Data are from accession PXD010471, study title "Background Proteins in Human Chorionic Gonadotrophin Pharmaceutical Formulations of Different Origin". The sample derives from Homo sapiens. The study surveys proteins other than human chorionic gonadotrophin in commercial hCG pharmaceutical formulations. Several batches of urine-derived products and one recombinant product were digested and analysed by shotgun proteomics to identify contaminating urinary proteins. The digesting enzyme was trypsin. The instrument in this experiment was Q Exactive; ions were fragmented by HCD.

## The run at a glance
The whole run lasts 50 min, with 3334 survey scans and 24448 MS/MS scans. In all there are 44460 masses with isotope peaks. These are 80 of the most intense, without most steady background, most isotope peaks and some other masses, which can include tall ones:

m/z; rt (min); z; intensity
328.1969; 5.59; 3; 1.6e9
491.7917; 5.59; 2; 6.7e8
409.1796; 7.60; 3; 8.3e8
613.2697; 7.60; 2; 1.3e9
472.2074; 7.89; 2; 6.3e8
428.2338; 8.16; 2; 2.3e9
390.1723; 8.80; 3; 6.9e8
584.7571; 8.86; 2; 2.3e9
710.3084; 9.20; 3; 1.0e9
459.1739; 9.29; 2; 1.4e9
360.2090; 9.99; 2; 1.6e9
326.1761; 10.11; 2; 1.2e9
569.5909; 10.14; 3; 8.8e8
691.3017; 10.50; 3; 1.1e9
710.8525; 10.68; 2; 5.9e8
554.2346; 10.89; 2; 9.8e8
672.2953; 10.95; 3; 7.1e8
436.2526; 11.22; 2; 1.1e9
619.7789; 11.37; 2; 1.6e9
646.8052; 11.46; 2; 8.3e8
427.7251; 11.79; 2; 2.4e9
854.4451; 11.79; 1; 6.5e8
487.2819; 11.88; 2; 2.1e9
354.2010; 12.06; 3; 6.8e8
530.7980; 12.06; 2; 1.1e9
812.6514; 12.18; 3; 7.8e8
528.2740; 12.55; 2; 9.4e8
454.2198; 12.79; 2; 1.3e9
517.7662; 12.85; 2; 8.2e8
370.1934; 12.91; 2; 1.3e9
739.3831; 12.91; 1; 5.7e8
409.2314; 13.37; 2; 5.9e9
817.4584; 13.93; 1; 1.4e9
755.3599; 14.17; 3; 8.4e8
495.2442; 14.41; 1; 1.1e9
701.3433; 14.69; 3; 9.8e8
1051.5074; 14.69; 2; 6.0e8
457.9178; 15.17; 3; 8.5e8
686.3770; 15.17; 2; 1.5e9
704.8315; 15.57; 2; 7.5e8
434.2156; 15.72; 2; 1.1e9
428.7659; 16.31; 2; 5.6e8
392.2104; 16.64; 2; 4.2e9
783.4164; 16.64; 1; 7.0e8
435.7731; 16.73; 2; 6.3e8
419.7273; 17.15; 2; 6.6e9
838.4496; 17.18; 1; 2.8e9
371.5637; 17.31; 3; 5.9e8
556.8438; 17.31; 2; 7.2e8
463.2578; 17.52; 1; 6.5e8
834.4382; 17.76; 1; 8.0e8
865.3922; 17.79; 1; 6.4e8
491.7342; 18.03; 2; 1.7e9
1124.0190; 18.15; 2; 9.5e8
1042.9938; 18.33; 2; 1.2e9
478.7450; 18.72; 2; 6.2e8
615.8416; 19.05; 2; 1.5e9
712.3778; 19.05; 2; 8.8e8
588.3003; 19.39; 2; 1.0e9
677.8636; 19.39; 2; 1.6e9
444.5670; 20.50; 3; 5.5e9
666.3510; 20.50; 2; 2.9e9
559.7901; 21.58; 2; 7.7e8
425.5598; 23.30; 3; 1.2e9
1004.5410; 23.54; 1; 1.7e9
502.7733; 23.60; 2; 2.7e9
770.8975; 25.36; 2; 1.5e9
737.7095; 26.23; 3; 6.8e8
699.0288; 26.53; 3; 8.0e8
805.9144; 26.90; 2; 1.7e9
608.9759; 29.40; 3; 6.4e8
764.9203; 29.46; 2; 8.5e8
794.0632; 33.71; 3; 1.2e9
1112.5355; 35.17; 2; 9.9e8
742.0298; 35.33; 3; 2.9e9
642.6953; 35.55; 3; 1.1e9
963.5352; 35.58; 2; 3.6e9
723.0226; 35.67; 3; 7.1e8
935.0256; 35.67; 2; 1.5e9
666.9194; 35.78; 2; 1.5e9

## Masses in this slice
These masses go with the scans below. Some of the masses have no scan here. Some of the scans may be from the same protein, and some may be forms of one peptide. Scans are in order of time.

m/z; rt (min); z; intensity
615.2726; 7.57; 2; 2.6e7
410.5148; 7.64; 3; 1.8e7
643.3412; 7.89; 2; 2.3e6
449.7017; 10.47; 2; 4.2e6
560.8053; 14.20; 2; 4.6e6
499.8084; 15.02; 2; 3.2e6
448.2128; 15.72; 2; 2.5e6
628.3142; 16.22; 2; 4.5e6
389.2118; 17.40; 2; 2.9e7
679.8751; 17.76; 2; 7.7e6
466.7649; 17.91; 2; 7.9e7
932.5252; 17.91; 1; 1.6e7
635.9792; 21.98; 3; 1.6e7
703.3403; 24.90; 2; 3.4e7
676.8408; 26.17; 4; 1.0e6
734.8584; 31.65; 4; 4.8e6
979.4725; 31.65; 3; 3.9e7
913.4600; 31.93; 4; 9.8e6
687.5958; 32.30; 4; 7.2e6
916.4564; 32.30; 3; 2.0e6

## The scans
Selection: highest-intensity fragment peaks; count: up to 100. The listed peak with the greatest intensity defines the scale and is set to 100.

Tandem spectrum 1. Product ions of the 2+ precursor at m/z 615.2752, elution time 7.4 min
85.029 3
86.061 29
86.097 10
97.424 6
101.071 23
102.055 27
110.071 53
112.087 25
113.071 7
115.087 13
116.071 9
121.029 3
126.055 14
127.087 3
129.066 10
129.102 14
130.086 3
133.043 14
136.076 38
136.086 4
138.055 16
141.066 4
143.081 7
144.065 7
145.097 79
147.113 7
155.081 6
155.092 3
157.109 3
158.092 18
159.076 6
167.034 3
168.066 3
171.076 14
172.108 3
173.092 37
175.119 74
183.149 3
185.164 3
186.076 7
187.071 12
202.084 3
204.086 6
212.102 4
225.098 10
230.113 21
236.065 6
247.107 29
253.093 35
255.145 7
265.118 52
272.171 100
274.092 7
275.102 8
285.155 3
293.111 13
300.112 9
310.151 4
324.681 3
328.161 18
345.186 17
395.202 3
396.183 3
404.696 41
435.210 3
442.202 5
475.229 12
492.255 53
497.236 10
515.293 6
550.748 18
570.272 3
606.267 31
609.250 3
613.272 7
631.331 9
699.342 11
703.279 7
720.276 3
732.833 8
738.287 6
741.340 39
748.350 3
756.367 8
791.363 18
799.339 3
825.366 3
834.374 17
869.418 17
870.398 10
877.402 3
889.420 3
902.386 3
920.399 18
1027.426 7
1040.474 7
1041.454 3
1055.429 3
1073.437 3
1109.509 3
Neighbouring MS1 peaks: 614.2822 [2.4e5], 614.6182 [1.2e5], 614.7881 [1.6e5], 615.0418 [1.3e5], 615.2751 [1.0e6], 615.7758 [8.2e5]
Putative peptide: EYEC[Carbamidomethyl]RPGYR
Assignment confidence: 99%
Protein: Complement decay-accelerating factor (CD55, P08174)
Assignments: a1 102.06, imm(R-NH3) 112.09, imm(C(cam)) 133.04, imm(Y) 136.08, y1-H2O 157.11, y1-NH3 158.09, y1 175.12, a2 265.12, b2-H2O 275.10, b2 293.11, y5²⁺ 324.68, y3 395.20, y6-NH3²⁺ 396.18, y6²⁺ 404.70, y4-NH3 475.23, y4 492.26, y8²⁺ 550.75, parent-H2O²⁺ 606.27, y5-NH3 631.33, b5-H2O 720.28, b5 738.29, y6-NH3 791.36, y7-NH3 920.40, a8 1027.43, b8 1055.43

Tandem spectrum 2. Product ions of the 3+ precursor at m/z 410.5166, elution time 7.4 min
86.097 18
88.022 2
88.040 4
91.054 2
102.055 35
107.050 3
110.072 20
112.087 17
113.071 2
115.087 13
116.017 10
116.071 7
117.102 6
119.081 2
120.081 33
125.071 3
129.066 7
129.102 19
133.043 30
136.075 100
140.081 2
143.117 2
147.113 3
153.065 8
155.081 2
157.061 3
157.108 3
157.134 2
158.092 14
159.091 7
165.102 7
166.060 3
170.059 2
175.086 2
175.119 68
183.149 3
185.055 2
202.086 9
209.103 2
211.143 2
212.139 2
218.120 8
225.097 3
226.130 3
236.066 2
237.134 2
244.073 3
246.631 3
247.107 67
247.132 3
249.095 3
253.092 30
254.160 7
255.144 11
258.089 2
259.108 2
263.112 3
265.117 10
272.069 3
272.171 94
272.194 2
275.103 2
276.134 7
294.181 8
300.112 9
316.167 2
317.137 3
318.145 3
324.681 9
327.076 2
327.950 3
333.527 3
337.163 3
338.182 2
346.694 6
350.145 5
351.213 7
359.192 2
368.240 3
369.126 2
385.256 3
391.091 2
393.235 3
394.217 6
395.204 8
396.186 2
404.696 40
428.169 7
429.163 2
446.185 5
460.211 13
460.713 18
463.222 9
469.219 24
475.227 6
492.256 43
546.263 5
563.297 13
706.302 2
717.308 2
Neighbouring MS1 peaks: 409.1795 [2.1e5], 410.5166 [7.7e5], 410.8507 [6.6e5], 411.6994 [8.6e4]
Same neutral mass as scan 1, in a different charge state and at about the same time. The peaks in common include scan 1's y1, y3, y4, y5²⁺ and y6²⁺.
Putative peptide: EYEC[Carbamidomethyl]RPGYR
Assignment confidence: 99%
Protein: Complement decay-accelerating factor (CD55, P08174)
Assignments: a1 102.06, imm(R-NH3) 112.09, imm(C(cam)) 133.04, imm(Y) 136.08, y1-H2O 157.11, y1-NH3 158.09, y1 175.12, y4²⁺ 246.63, a2 265.12, b2-H2O 275.10, y5-NH3²⁺ 316.17, internal PGY 318.15, y5²⁺ 324.68, y2 338.18, y3 395.20, y6-NH3²⁺ 396.19, y6²⁺ 404.70, y7-H2O²⁺ 460.21, y7²⁺ 469.22, y4-NH3 475.23, y4 492.26

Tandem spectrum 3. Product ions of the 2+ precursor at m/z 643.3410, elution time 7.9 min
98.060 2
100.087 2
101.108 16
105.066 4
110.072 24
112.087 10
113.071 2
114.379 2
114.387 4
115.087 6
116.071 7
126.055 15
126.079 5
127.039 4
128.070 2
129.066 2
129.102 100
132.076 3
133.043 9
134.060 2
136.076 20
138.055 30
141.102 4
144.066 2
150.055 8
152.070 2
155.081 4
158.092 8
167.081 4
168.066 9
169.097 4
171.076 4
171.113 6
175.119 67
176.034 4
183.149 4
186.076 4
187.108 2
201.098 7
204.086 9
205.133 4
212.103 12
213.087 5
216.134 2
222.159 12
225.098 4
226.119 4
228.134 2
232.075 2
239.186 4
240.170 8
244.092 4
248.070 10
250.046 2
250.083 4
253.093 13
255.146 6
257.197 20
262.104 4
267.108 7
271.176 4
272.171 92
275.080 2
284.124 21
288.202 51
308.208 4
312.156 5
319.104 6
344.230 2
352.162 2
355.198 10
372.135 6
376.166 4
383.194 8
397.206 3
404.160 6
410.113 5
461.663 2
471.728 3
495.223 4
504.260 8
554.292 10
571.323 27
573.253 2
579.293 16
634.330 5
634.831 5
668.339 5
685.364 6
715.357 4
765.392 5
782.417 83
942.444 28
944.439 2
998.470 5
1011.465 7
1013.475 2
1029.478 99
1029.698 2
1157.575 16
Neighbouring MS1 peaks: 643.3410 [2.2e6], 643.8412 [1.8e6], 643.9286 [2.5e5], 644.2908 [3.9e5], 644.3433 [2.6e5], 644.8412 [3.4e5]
Putative peptide: KKSC[Carbamidomethyl]PNPGEIR
Assignment confidence: 99%
Protein: Complement decay-accelerating factor (CD55, P08174)
Assignments: a1 101.11, imm(R-NH3) 112.09, imm(C(cam)) 133.04, internal PG 155.08, y1-NH3 158.09, y1 175.12, internal PN 212.10, internal KS 216.13, b2-H2O 239.19, b2-NH3 240.17, internal SC[Carbamidomethyl] 248.07, b2 257.20, y2-NH3 271.18, internal PGE 284.12, y2 288.20, b3 344.23, internal C[Carbamidomethyl]PN 372.14, internal KSC[Carbamidomethyl] 376.17, y7-NH3²⁺ 383.19, internal PGEI 397.21, y8²⁺ 471.73, internal PNPGE 495.22, b4 504.26, y5-NH3 554.29, y5 571.32, y10²⁺ 579.29, parent-H2O²⁺ 634.33, parent-NH3²⁺ 634.83, y6-NH3 668.34, y6 685.36, b6 715.36, y7-NH3 765.39, y7 782.42, y8 942.44, b9 998.47, y9-H2O 1011.47, y9 1029.48, y10 1157.58

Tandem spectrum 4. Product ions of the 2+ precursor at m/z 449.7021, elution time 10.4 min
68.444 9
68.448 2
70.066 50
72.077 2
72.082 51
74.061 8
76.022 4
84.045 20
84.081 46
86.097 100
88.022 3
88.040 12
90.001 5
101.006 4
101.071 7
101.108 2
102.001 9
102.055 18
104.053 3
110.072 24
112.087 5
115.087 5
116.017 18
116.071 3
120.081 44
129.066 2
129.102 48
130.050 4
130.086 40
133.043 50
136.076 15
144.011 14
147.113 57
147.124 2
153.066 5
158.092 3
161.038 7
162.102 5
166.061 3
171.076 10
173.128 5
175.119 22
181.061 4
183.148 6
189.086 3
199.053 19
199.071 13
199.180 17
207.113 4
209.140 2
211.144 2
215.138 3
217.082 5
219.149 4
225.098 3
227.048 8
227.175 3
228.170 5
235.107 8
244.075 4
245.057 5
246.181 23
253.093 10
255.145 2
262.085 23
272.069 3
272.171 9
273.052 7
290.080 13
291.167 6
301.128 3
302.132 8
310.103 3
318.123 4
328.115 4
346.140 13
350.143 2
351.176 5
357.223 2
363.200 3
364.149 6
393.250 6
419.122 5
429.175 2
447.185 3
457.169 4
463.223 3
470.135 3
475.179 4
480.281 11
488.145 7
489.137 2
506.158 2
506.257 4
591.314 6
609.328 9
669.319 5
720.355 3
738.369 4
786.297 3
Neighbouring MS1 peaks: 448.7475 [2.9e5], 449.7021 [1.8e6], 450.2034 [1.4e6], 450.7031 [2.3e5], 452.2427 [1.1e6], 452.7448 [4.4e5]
Putative peptide: C[Carbamidomethyl]EESFVK
Assignment confidence: 99%
Protein: Complement decay-accelerating factor (CD55, P08174) (or a close relative)
Assignments: imm(V) 72.08, imm(E-H2O) 84.05, imm(K-NH3) 84.08, imm(K) 101.11, imm(E) 102.06, imm(F) 120.08, y1-H2O 129.10, y1-NH3 130.09, a1 133.04, y1 147.11, y2-H2O 228.17, y2 246.18, a2 262.09, b2-H2O 272.07, b2 290.08, internal ESF-H2O 346.14, internal ESF 364.15, y3 393.25, b3 419.12, y4 480.28, b4-H2O 488.15, b4 506.16, y5-H2O 591.31, y5 609.33, y6-H2O 720.36, y6 738.37

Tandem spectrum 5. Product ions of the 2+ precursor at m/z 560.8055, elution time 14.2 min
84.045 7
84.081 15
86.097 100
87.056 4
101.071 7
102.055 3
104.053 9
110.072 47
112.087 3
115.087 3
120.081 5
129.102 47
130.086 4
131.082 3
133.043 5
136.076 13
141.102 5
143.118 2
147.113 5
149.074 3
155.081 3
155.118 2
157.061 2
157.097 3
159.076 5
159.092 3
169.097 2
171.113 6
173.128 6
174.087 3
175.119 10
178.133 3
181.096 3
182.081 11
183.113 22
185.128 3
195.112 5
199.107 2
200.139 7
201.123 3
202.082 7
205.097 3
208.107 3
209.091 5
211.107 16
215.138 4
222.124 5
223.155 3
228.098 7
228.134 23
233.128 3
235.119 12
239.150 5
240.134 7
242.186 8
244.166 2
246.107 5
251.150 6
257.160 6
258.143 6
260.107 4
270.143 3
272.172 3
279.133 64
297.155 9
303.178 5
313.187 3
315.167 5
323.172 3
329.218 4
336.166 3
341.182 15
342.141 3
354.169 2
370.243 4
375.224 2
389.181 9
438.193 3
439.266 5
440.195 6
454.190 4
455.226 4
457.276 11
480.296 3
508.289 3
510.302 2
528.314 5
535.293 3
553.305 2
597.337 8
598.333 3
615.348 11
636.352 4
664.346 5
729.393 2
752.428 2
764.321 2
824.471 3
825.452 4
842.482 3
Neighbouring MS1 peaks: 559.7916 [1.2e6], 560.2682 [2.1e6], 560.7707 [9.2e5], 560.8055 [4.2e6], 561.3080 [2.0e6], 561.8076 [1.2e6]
Putative peptide: LNSASLKQPY
Assignment confidence: 98%
Protein: Complement decay-accelerating factor (CD55, P08174)
Assignments: imm(Q-NH3) 84.05, imm(K-NH3) 84.08, imm(L/I) 86.10, imm(N) 87.06, imm(Q) 101.07, imm(Y) 136.08, y1 182.08, a2 200.14, b2-NH3 211.11, internal SAS-H2O 228.10, b2 228.13, internal SAS 246.11, y2 279.13, b3-H2O 297.16, b3 315.17, internal SLK 329.22, internal LKQ 370.24, y3-H2O 389.18, b5-H2O 455.23, internal SLKQ 457.28, y4 535.29, b8-H2O 824.47, b8-NH3 825.45, b8 842.48

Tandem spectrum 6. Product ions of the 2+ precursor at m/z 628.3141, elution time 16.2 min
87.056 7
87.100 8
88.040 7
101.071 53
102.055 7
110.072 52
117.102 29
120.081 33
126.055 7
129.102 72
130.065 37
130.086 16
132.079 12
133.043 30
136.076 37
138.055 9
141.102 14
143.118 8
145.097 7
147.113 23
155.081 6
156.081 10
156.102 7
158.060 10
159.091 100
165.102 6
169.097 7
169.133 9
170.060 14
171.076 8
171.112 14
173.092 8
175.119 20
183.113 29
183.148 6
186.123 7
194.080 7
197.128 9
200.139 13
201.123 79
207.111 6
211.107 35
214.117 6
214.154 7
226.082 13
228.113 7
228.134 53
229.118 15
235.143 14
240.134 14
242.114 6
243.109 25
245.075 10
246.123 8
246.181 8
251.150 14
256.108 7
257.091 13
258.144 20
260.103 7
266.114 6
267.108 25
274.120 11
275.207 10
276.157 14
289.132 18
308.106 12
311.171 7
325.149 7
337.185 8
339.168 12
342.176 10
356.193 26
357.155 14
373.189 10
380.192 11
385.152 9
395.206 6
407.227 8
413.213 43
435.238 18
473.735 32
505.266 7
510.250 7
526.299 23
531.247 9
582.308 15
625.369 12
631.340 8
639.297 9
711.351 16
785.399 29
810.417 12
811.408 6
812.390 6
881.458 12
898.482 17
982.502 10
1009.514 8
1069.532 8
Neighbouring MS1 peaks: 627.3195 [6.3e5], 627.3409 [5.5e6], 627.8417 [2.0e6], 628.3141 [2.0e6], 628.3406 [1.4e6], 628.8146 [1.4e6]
Putative peptide: WSTAVEFC[Carbamidomethyl]KK
Assignment confidence: 99%
Protein: Complement decay-accelerating factor (CD55, P08174)
Assignments: imm(E) 102.06, imm(F) 120.08, y1-H2O 129.10, y1-NH3 130.09, imm(C(cam)) 133.04, y1 147.11, imm(W) 159.09, a2 246.12, b2-H2O 256.11, b2 274.12, y2 275.21, b3-H2O 357.16, y3 435.24, y4 582.31, y5 711.35, y6 810.42, y7 881.46, y8 982.50, y9 1069.53

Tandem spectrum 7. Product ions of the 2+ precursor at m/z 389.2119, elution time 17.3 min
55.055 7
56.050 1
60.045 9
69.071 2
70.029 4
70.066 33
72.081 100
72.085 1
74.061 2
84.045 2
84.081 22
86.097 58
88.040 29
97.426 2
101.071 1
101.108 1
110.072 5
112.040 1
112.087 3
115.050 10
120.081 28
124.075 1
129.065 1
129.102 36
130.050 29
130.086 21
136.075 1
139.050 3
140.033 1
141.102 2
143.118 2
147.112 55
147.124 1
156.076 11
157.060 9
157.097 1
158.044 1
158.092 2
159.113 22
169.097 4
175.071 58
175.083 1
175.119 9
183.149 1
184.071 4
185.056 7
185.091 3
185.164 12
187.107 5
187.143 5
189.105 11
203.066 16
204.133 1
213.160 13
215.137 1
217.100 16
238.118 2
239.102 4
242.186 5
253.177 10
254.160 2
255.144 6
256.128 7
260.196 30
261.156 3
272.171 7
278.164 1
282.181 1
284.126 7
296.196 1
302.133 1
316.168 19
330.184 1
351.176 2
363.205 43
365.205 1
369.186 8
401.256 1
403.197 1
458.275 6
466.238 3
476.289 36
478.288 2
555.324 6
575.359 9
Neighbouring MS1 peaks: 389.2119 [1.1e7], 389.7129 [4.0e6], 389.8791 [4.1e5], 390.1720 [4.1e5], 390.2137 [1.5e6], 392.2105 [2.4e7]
Putative peptide: DSVICLK
Assignment confidence: 98%
Protein: Complement decay-accelerating factor (CD55, P08174)
Assignments: imm(S) 60.05, imm(V) 72.08, imm(K-NH3) 84.08, imm(L/I) 86.10, a1 88.04, imm(K) 101.11, y1-H2O 129.10, y1-NH3 130.09, y1 147.11, internal SV-CO 159.11, internal SV-H2O 169.10, a2 175.07, b2-H2O 185.06, internal VI-CO 185.16, internal SV 187.11, internal IC-CO 189.11, b2 203.07, internal VI 213.16, internal IC 217.10, y2-H2O 242.19, y2 260.20, b3-H2O 284.13, b3 302.13, internal VIC 316.17, internal ICL 330.18, y3 363.21, internal SVIC 403.20, y4-H2O 458.28, y4 476.29, y5 575.36

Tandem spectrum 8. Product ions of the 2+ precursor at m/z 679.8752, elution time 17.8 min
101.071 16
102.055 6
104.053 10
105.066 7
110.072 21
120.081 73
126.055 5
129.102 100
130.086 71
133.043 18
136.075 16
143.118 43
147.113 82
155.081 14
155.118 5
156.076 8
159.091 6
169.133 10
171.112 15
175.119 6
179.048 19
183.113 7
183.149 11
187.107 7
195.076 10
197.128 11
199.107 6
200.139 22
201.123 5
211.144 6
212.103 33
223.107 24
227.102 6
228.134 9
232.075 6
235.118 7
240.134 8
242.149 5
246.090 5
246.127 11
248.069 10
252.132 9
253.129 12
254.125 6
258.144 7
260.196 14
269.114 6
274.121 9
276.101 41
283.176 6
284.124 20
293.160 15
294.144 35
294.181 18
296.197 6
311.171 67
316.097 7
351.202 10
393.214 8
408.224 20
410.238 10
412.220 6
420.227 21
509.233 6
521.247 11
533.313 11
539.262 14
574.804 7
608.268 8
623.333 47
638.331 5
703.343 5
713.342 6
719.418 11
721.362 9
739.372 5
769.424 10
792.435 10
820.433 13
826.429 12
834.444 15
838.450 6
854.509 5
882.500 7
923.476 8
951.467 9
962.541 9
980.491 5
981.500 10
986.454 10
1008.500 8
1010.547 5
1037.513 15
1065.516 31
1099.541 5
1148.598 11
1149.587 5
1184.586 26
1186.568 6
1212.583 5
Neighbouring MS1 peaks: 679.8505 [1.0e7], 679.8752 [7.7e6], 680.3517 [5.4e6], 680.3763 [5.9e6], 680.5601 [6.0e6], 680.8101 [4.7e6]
Putative peptide: IPGEKDSVIC[Carbamidomethyl]LK
Assignment confidence: 99%
Protein: Complement decay-accelerating factor (CD55, P08174)
Assignments: imm(E) 102.06, y1-H2O 129.10, y1-NH3 130.09, imm(C(cam)) 133.04, y1 147.11, a2 183.15, b2 211.14, y2 260.20, internal PGE 284.12, y6-H2O²⁺ 351.20, internal PGEK 412.22, y3 420.23, y4 533.31, y10²⁺ 574.80, y11²⁺ 623.33, y6 719.42, b8 826.43, y7 834.44, y8 962.54, b10 1099.54, y10 1148.60

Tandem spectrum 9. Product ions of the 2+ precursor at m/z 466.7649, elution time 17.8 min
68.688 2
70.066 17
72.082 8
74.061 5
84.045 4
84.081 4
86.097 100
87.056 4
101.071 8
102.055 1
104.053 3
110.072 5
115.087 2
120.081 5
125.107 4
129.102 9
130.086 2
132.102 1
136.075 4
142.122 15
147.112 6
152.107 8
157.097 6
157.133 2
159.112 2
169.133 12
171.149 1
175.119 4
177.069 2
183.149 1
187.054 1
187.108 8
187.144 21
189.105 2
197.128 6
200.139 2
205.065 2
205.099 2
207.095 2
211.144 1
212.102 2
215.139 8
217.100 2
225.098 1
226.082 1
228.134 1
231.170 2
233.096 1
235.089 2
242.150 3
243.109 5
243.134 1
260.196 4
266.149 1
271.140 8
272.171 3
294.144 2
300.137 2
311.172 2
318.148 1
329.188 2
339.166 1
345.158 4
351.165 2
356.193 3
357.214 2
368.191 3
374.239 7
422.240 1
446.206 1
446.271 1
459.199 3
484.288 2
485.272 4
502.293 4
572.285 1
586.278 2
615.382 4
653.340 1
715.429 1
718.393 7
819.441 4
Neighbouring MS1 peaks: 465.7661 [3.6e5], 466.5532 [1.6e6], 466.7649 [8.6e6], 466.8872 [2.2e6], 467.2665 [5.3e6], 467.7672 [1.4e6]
Putative peptide: LTCLQNLK
Assignment confidence: 99%
Protein: Complement decay-accelerating factor (CD55, P08174)
Assignments: imm(T) 74.06, imm(Q-NH3) 84.05, imm(K-NH3) 84.08, imm(L/I) 86.10, imm(N) 87.06, imm(Q) 101.07, y1-H2O 129.10, y1-NH3 130.09, y1 147.11, internal TC-CO 177.07, internal TC-H2O 187.05, a2 187.14, internal CL-CO 189.11, b2-H2O 197.13, internal NL-CO 200.14, internal TC 205.07, b2 215.14, internal CL 217.10, internal NL 228.13, internal LQ 242.15, internal QN 243.11, y2 260.20, b3-H2O 300.14, b3 318.15, internal CLQ 345.16, internal LQN 356.19, y3-NH3 357.21, y3 374.24, internal TCLQ 446.21, internal CLQN 459.20, y4-H2O 484.29, y4-NH3 485.27, y4 502.29, y5 615.38, y6 718.39, y7 819.44

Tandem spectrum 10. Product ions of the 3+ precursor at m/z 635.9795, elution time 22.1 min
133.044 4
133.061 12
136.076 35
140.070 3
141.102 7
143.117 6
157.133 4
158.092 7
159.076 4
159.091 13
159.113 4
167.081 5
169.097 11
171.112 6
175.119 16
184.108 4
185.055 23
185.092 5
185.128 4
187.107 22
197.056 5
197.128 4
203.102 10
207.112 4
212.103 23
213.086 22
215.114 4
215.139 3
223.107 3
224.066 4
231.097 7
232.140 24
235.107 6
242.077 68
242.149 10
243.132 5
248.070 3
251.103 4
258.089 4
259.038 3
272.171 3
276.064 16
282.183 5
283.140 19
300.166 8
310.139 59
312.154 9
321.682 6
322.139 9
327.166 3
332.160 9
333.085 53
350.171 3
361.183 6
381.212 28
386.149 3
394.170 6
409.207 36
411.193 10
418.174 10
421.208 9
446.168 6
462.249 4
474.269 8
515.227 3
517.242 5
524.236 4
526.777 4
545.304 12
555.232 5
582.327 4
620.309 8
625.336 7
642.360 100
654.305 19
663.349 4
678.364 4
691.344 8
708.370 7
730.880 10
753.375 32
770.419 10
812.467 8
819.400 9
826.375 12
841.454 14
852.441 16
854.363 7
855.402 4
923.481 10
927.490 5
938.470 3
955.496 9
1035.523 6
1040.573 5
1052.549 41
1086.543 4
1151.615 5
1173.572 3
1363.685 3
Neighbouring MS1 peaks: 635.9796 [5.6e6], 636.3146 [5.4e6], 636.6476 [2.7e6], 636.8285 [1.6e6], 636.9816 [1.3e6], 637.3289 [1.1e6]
Putative peptide: DC[Carbamidomethyl]GLPPDVPNAQPALEGR
Assignment confidence: 99%
Protein: Complement decay-accelerating factor (CD55, P08174)
Assignments: imm(C(cam)) 133.04, y1-NH3 158.09, y1 175.12, y2-NH3 215.11, y2 232.14, a2 248.07, b2 276.06, internal PAL 282.18, internal PNA 283.14, internal PPD 310.14, internal PDV 312.15, y6²⁺ 321.68, b3 333.09, y3 361.18, internal PPDV 409.21, a4 418.17, b4 446.17, y4 474.27, y10²⁺ 526.78, y5 545.30, y6-NH3 625.34, y6 642.36, y14²⁺ 730.88, y7 770.42, a8 826.38, y8 841.45, b8 854.36, y9-NH3 938.47, y9 955.50, y10-NH3 1035.52, y10 1052.55, y11 1151.62, y13 1363.69

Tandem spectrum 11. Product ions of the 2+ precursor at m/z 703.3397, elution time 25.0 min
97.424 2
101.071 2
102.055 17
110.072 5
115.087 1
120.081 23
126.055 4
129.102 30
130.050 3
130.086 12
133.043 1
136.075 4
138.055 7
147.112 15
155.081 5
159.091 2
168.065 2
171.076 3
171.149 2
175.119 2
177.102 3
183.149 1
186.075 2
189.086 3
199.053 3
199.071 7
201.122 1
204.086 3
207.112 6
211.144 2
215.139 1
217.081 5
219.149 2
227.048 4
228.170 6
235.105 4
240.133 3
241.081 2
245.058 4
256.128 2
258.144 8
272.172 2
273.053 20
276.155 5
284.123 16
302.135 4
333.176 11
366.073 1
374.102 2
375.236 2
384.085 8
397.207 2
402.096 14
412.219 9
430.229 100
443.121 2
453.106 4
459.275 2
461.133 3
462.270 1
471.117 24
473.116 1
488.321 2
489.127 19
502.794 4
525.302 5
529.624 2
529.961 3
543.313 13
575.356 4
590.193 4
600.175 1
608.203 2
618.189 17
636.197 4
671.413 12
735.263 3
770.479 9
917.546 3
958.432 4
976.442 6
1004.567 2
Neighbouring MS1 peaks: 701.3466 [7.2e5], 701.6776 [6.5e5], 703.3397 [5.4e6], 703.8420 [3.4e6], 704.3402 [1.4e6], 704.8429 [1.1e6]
Putative peptide: C[Pyro-carbamidomethyl]EESFVKIPGEK
Assignment confidence: 75%
Protein: Complement decay-accelerating factor (CD55, P08174), if the peptide is right
Assignments: imm(E) 102.06, imm(F) 120.08, y1-H2O 129.10, y1-NH3 130.09, y1 147.11, internal PG 155.08, internal IP-CO 183.15, internal ES-CO 189.09, internal ES-H2O 199.07, internal SF-CO 207.11, internal IP 211.14, internal ES 217.08, internal VK 228.17, internal SF 235.11, a2 245.06, y2-H2O 258.14, b2 273.05, y2 276.16, internal PGE 284.12, y3 333.18, a3 374.10, internal FVK 375.24, b3-H2O 384.09, internal IPGE 397.21, b3 402.10, y4-H2O 412.22, y4 430.23, y8²⁺ 459.28, a4 461.13, internal SFVK 462.27, b4-H2O 471.12, internal FVKI 488.32, b4 489.13, y9²⁺ 502.79, y5-H2O 525.30, y5 543.31, a5 608.20, b5-H2O 618.19, b5 636.20, y6 671.41, b6 735.26, y7 770.48, y8 917.55, b8-H2O 958.43, b8 976.44, y9 1004.57

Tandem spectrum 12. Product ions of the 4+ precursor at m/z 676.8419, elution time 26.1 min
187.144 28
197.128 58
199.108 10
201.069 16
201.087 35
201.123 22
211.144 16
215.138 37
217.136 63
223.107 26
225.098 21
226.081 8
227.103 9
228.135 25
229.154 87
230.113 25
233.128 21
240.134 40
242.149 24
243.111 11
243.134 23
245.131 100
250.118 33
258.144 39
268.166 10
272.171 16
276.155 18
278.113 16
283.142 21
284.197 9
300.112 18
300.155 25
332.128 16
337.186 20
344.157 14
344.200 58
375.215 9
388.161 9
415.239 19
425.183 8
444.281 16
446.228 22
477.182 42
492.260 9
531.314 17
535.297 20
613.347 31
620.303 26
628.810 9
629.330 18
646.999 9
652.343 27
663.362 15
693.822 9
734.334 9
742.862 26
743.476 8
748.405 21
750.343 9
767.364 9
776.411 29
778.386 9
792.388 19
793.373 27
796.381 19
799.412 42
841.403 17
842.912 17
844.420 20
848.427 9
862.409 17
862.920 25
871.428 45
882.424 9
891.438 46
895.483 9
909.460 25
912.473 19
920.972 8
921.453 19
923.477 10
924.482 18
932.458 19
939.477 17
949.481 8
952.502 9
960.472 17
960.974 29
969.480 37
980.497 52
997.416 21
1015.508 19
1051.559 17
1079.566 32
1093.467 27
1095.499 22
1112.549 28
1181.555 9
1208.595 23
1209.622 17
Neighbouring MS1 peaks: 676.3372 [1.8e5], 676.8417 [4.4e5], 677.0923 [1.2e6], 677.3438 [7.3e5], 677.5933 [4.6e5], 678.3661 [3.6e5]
Putative peptide: ITQNYFPVGTVVEYEC[Carbamidomethyl]RPGYRR
Assignment confidence: 99%
Protein: Complement decay-accelerating factor (CD55, P08174)
Assignments: a2 187.14, b2-H2O 197.13, b2 215.14, y4²⁺ 276.16, b5 620.30, y9²⁺ 628.81, y11-NH3²⁺ 734.33, y11²⁺ 742.86, b6-NH3 750.34, b6 767.36, y12²⁺ 792.39, y13²⁺ 842.91, y14-H2O²⁺ 862.41, y14-NH3²⁺ 862.92, y14²⁺ 871.43, y15²⁺ 920.97, y16-H2O²⁺ 960.47, y16-NH3²⁺ 960.97, y16²⁺ 969.48, y19²⁺ 1181.56

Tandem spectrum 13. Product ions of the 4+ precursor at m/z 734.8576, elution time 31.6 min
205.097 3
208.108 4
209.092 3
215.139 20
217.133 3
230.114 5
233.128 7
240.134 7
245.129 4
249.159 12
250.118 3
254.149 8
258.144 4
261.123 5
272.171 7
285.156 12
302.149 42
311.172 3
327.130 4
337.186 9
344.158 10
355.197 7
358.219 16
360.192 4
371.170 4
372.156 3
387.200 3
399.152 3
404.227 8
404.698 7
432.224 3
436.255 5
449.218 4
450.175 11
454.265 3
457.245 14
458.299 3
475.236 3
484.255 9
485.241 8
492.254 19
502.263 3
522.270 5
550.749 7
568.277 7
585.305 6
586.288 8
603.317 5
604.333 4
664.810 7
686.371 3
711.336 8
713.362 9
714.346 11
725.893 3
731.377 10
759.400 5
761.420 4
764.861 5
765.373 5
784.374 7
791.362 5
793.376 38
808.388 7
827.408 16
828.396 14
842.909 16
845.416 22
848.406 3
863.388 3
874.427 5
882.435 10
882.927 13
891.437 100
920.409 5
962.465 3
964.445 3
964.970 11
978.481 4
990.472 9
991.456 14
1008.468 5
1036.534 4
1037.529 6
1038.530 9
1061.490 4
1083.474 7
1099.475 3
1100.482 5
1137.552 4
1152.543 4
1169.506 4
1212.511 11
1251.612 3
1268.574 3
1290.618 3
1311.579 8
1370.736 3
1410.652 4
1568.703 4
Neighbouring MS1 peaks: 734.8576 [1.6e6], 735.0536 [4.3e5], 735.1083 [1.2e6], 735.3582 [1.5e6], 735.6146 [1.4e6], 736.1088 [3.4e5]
Against scan 1, the neutral mass is about 1706.87 Da heavier. The peaks in common include that scan's y4, y6²⁺ and y8²⁺.
Putative peptide: QPYITQNYFPVGTVVEYEC[Carbamidomethyl]RPGYR
Assignment confidence: 99%
Protein: Complement decay-accelerating factor (CD55, P08174)
Assignments: b2-H2O 208.11, b2-NH3 209.09, internal IT 215.14, internal FP-CO 217.13, internal TQ 230.11, internal PY-CO 233.13, internal VGT-H2O 240.13, internal FP 245.13, internal PVG 254.15, internal VGT 258.14, internal PY 261.12, internal TQN 344.16, internal PVGT 355.20, b3-H2O 371.17, b3-NH3 372.16, y6²⁺ 404.70, internal PVGTV 454.27, y4-NH3 475.24, b4-H2O 484.26, b4-NH3 485.24, y4 492.25, b4 502.26, y8²⁺ 550.75, b5-H2O 585.31, b5-NH3 586.29, b5 603.32, y10²⁺ 664.81, b6-H2O 713.36, y11²⁺ 714.35, b6 731.38, y12²⁺ 764.86, y13-H2O²⁺ 784.37, y6-NH3 791.36, y13²⁺ 793.38, y6 808.39, b7-H2O 827.41, b7-NH3 828.40, y14²⁺ 842.91, b7 845.42, y15-H2O²⁺ 882.44, y15-NH3²⁺ 882.93, y15²⁺ 891.44, y7-NH3 920.41, y16²⁺ 964.97, b8-H2O 990.47, b8-NH3 991.46, b8 1008.47, y8-NH3 1083.47, y8 1100.48, b9-H2O 1137.55, y9-NH3 1212.51, y10-NH3 1311.58, y11-NH3 1410.65, y13-NH3 1568.70

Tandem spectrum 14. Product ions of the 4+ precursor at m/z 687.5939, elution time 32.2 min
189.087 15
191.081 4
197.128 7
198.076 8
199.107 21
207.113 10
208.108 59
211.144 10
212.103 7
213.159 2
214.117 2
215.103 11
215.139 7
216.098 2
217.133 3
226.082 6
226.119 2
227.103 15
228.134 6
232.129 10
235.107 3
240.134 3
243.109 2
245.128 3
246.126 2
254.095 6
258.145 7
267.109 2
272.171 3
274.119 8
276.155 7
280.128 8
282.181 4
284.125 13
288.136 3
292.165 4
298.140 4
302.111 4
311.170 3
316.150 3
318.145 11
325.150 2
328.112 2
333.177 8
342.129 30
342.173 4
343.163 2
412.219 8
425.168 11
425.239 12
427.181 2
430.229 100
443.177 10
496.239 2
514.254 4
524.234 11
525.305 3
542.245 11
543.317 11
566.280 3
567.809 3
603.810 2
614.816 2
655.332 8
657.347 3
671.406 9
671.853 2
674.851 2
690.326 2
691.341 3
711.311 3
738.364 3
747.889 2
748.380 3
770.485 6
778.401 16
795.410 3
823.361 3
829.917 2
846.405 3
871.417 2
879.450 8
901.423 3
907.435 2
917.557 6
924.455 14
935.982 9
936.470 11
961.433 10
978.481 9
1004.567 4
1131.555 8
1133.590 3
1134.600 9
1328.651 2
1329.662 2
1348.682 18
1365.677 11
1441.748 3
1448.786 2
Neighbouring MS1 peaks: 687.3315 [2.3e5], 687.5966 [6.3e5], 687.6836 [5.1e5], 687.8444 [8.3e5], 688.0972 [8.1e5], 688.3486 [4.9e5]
Putative peptide: TSFPEDTVITYKCEESFVKIPGEK
Assignment confidence: 99%
Protein: Complement decay-accelerating factor (CD55, P08174)
Assignments: b2 189.09, y2-H2O 258.15, y2 276.16, internal PGE 284.13, y3-NH3 316.15, b3-H2O 318.15, y3 333.18, internal PED 342.13, y4-H2O 412.22, y4 430.23, internal PEDT 443.18, y5-H2O 525.31, internal PEDTV 542.25, y5 543.32, internal PEDTVI 655.33, y17³⁺ 657.35, y6 671.41, y7 770.49, y15²⁺ 879.45, y8 917.56, y16²⁺ 935.98, y9 1004.57, y12 1365.68

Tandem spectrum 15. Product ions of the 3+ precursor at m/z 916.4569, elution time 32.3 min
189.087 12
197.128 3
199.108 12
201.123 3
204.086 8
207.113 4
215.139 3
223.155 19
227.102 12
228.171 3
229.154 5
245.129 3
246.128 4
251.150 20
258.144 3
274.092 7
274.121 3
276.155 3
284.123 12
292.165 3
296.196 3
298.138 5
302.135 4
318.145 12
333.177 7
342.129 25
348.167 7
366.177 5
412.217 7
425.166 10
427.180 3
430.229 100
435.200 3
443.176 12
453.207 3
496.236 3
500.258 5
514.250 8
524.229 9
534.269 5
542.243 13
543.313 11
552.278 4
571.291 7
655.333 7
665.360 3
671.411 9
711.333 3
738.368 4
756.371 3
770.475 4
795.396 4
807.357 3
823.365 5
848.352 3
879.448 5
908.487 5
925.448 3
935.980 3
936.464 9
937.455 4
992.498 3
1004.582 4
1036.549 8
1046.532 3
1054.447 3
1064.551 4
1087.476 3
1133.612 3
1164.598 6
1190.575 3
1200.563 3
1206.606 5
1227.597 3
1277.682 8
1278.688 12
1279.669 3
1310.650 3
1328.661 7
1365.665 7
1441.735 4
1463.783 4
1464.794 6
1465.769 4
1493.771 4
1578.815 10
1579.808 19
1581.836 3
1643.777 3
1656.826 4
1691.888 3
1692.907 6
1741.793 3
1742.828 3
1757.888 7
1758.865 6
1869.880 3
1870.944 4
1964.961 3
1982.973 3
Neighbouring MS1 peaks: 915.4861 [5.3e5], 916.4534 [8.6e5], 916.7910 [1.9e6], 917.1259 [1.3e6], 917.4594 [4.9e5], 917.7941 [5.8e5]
Same neutral mass as scan 14, in a different charge state and at about the same time. The peaks in common include scan 14's y4, y5, y6, y7, y9, y12, y15²⁺ and y16²⁺.
Putative peptide: TSFPEDTVITYKCEESFVKIPGEK
Assignment confidence: 99%
Protein: Complement decay-accelerating factor (CD55, P08174)
Assignments: b2 189.09, y2-H2O 258.14, y2 276.16, internal PGE 284.12, b3-H2O 318.15, y3 333.18, internal PED 342.13, y4-H2O 412.22, y4 430.23, internal PEDT 443.18, internal PEDTV 542.24, y5 543.31, internal PEDTVI 655.33, y6 671.41, y13-H2O²⁺ 738.37, y7 770.48, y15²⁺ 879.45, y16²⁺ 935.98, y9 1004.58, y10 1133.61, y21²⁺ 1206.61, b22-H2O²⁺ 1227.60, y12 1365.67, y13 1493.77, y14 1656.83, y15 1757.89, y16 1870.94

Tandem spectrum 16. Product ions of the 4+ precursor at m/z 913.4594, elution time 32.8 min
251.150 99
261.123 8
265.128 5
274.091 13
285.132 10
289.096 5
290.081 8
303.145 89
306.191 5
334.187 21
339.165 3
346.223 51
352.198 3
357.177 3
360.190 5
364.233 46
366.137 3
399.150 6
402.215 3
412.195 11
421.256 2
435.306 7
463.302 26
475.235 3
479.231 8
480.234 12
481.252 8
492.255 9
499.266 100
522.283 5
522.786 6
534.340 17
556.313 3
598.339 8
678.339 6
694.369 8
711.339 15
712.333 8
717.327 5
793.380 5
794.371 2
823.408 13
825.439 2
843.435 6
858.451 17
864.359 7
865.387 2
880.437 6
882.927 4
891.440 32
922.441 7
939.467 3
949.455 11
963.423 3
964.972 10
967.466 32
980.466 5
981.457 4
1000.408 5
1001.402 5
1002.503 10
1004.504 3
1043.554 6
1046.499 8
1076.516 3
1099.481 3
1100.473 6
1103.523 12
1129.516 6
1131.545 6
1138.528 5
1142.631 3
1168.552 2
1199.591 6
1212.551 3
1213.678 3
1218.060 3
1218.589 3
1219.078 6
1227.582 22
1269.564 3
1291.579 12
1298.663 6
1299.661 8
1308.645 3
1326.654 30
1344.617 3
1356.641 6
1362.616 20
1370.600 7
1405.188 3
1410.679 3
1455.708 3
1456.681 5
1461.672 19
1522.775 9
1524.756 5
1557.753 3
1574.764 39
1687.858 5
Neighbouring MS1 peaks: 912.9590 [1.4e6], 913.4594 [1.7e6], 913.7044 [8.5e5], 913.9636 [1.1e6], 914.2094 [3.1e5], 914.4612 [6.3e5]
Putative peptide: LNSASLKQPYITQNYFPVGTVVEYEC[Carbamidomethyl]RPGYR selected as M+1
Assignment confidence: 50%
Not ruled out: LNSASLKQPYITQ[Deamidated]NYFPVGTVVEYEC[Carbamidomethyl]RPGYR, probability 25%; LN[Deamidated]SASLKQPYITQNYFPVGTVVEYEC[Carbamidomethyl]RPGYR, probability 5%
Protein: Complement decay-accelerating factor (CD55, P08174), if the peptide is right
Assignments, assuming the first: y4-NH3 475.24, y4 492.26, y13²⁺ 793.38, b8-NH3 825.44, y15-NH3²⁺ 882.93, y15²⁺ 891.44, y16²⁺ 964.97, y17²⁺ 1046.50, y8 1100.47, y18²⁺ 1103.52, y20²⁺ 1218.06

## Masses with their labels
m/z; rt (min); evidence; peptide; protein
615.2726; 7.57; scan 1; EYEC[Carbamidomethyl]RPGYR; CD55
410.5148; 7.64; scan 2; EYEC[Carbamidomethyl]RPGYR; CD55
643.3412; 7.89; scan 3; KKSC[Carbamidomethyl]PNPGEIR; CD55
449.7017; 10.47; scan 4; C[Carbamidomethyl]EESFVK; CD55 (or a close relative)
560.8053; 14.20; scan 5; LNSASLKQPY; CD55
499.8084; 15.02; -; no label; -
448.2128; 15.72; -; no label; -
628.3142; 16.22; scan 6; WSTAVEFC[Carbamidomethyl]KK; CD55
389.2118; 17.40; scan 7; DSVICLK; CD55
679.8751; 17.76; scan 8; IPGEKDSVIC[Carbamidomethyl]LK; CD55
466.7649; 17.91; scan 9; LTCLQNLK; CD55
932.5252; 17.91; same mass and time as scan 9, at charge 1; LTCLQNLK; CD55
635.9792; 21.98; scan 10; DC[Carbamidomethyl]GLPPDVPNAQPALEGR; CD55
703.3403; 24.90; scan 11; C[Pyro-carbamidomethyl]EESFVKIPGEK (uncertain); CD55, if the peptide is right
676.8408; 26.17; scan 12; ITQNYFPVGTVVEYEC[Carbamidomethyl]RPGYRR; CD55
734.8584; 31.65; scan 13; QPYITQNYFPVGTVVEYEC[Carbamidomethyl]RPGYR; CD55
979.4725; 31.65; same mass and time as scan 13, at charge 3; QPYITQNYFPVGTVVEYEC[Carbamidomethyl]RPGYR; CD55
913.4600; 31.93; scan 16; LNSASLKQPYITQNYFPVGTVVEYEC[Carbamidomethyl]RPGYR selected as M+1 (uncertain); CD55, if the peptide is right
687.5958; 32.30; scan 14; TSFPEDTVITYKCEESFVKIPGEK; CD55
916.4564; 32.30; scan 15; TSFPEDTVITYKCEESFVKIPGEK; CD55

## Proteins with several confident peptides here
- Scans 1, 2, 3, 4, 5, 6, 7, 8, 9, 10, 12, 13, 14 and 15: 12 peptides of Complement decay-accelerating factor (CD55, P08174). These scans cover residues 35-83, 104-135 and 143-170 of its 381 residues. 1 of the peptides could also come from a close relative. Scans 11 and 16 may belong here too.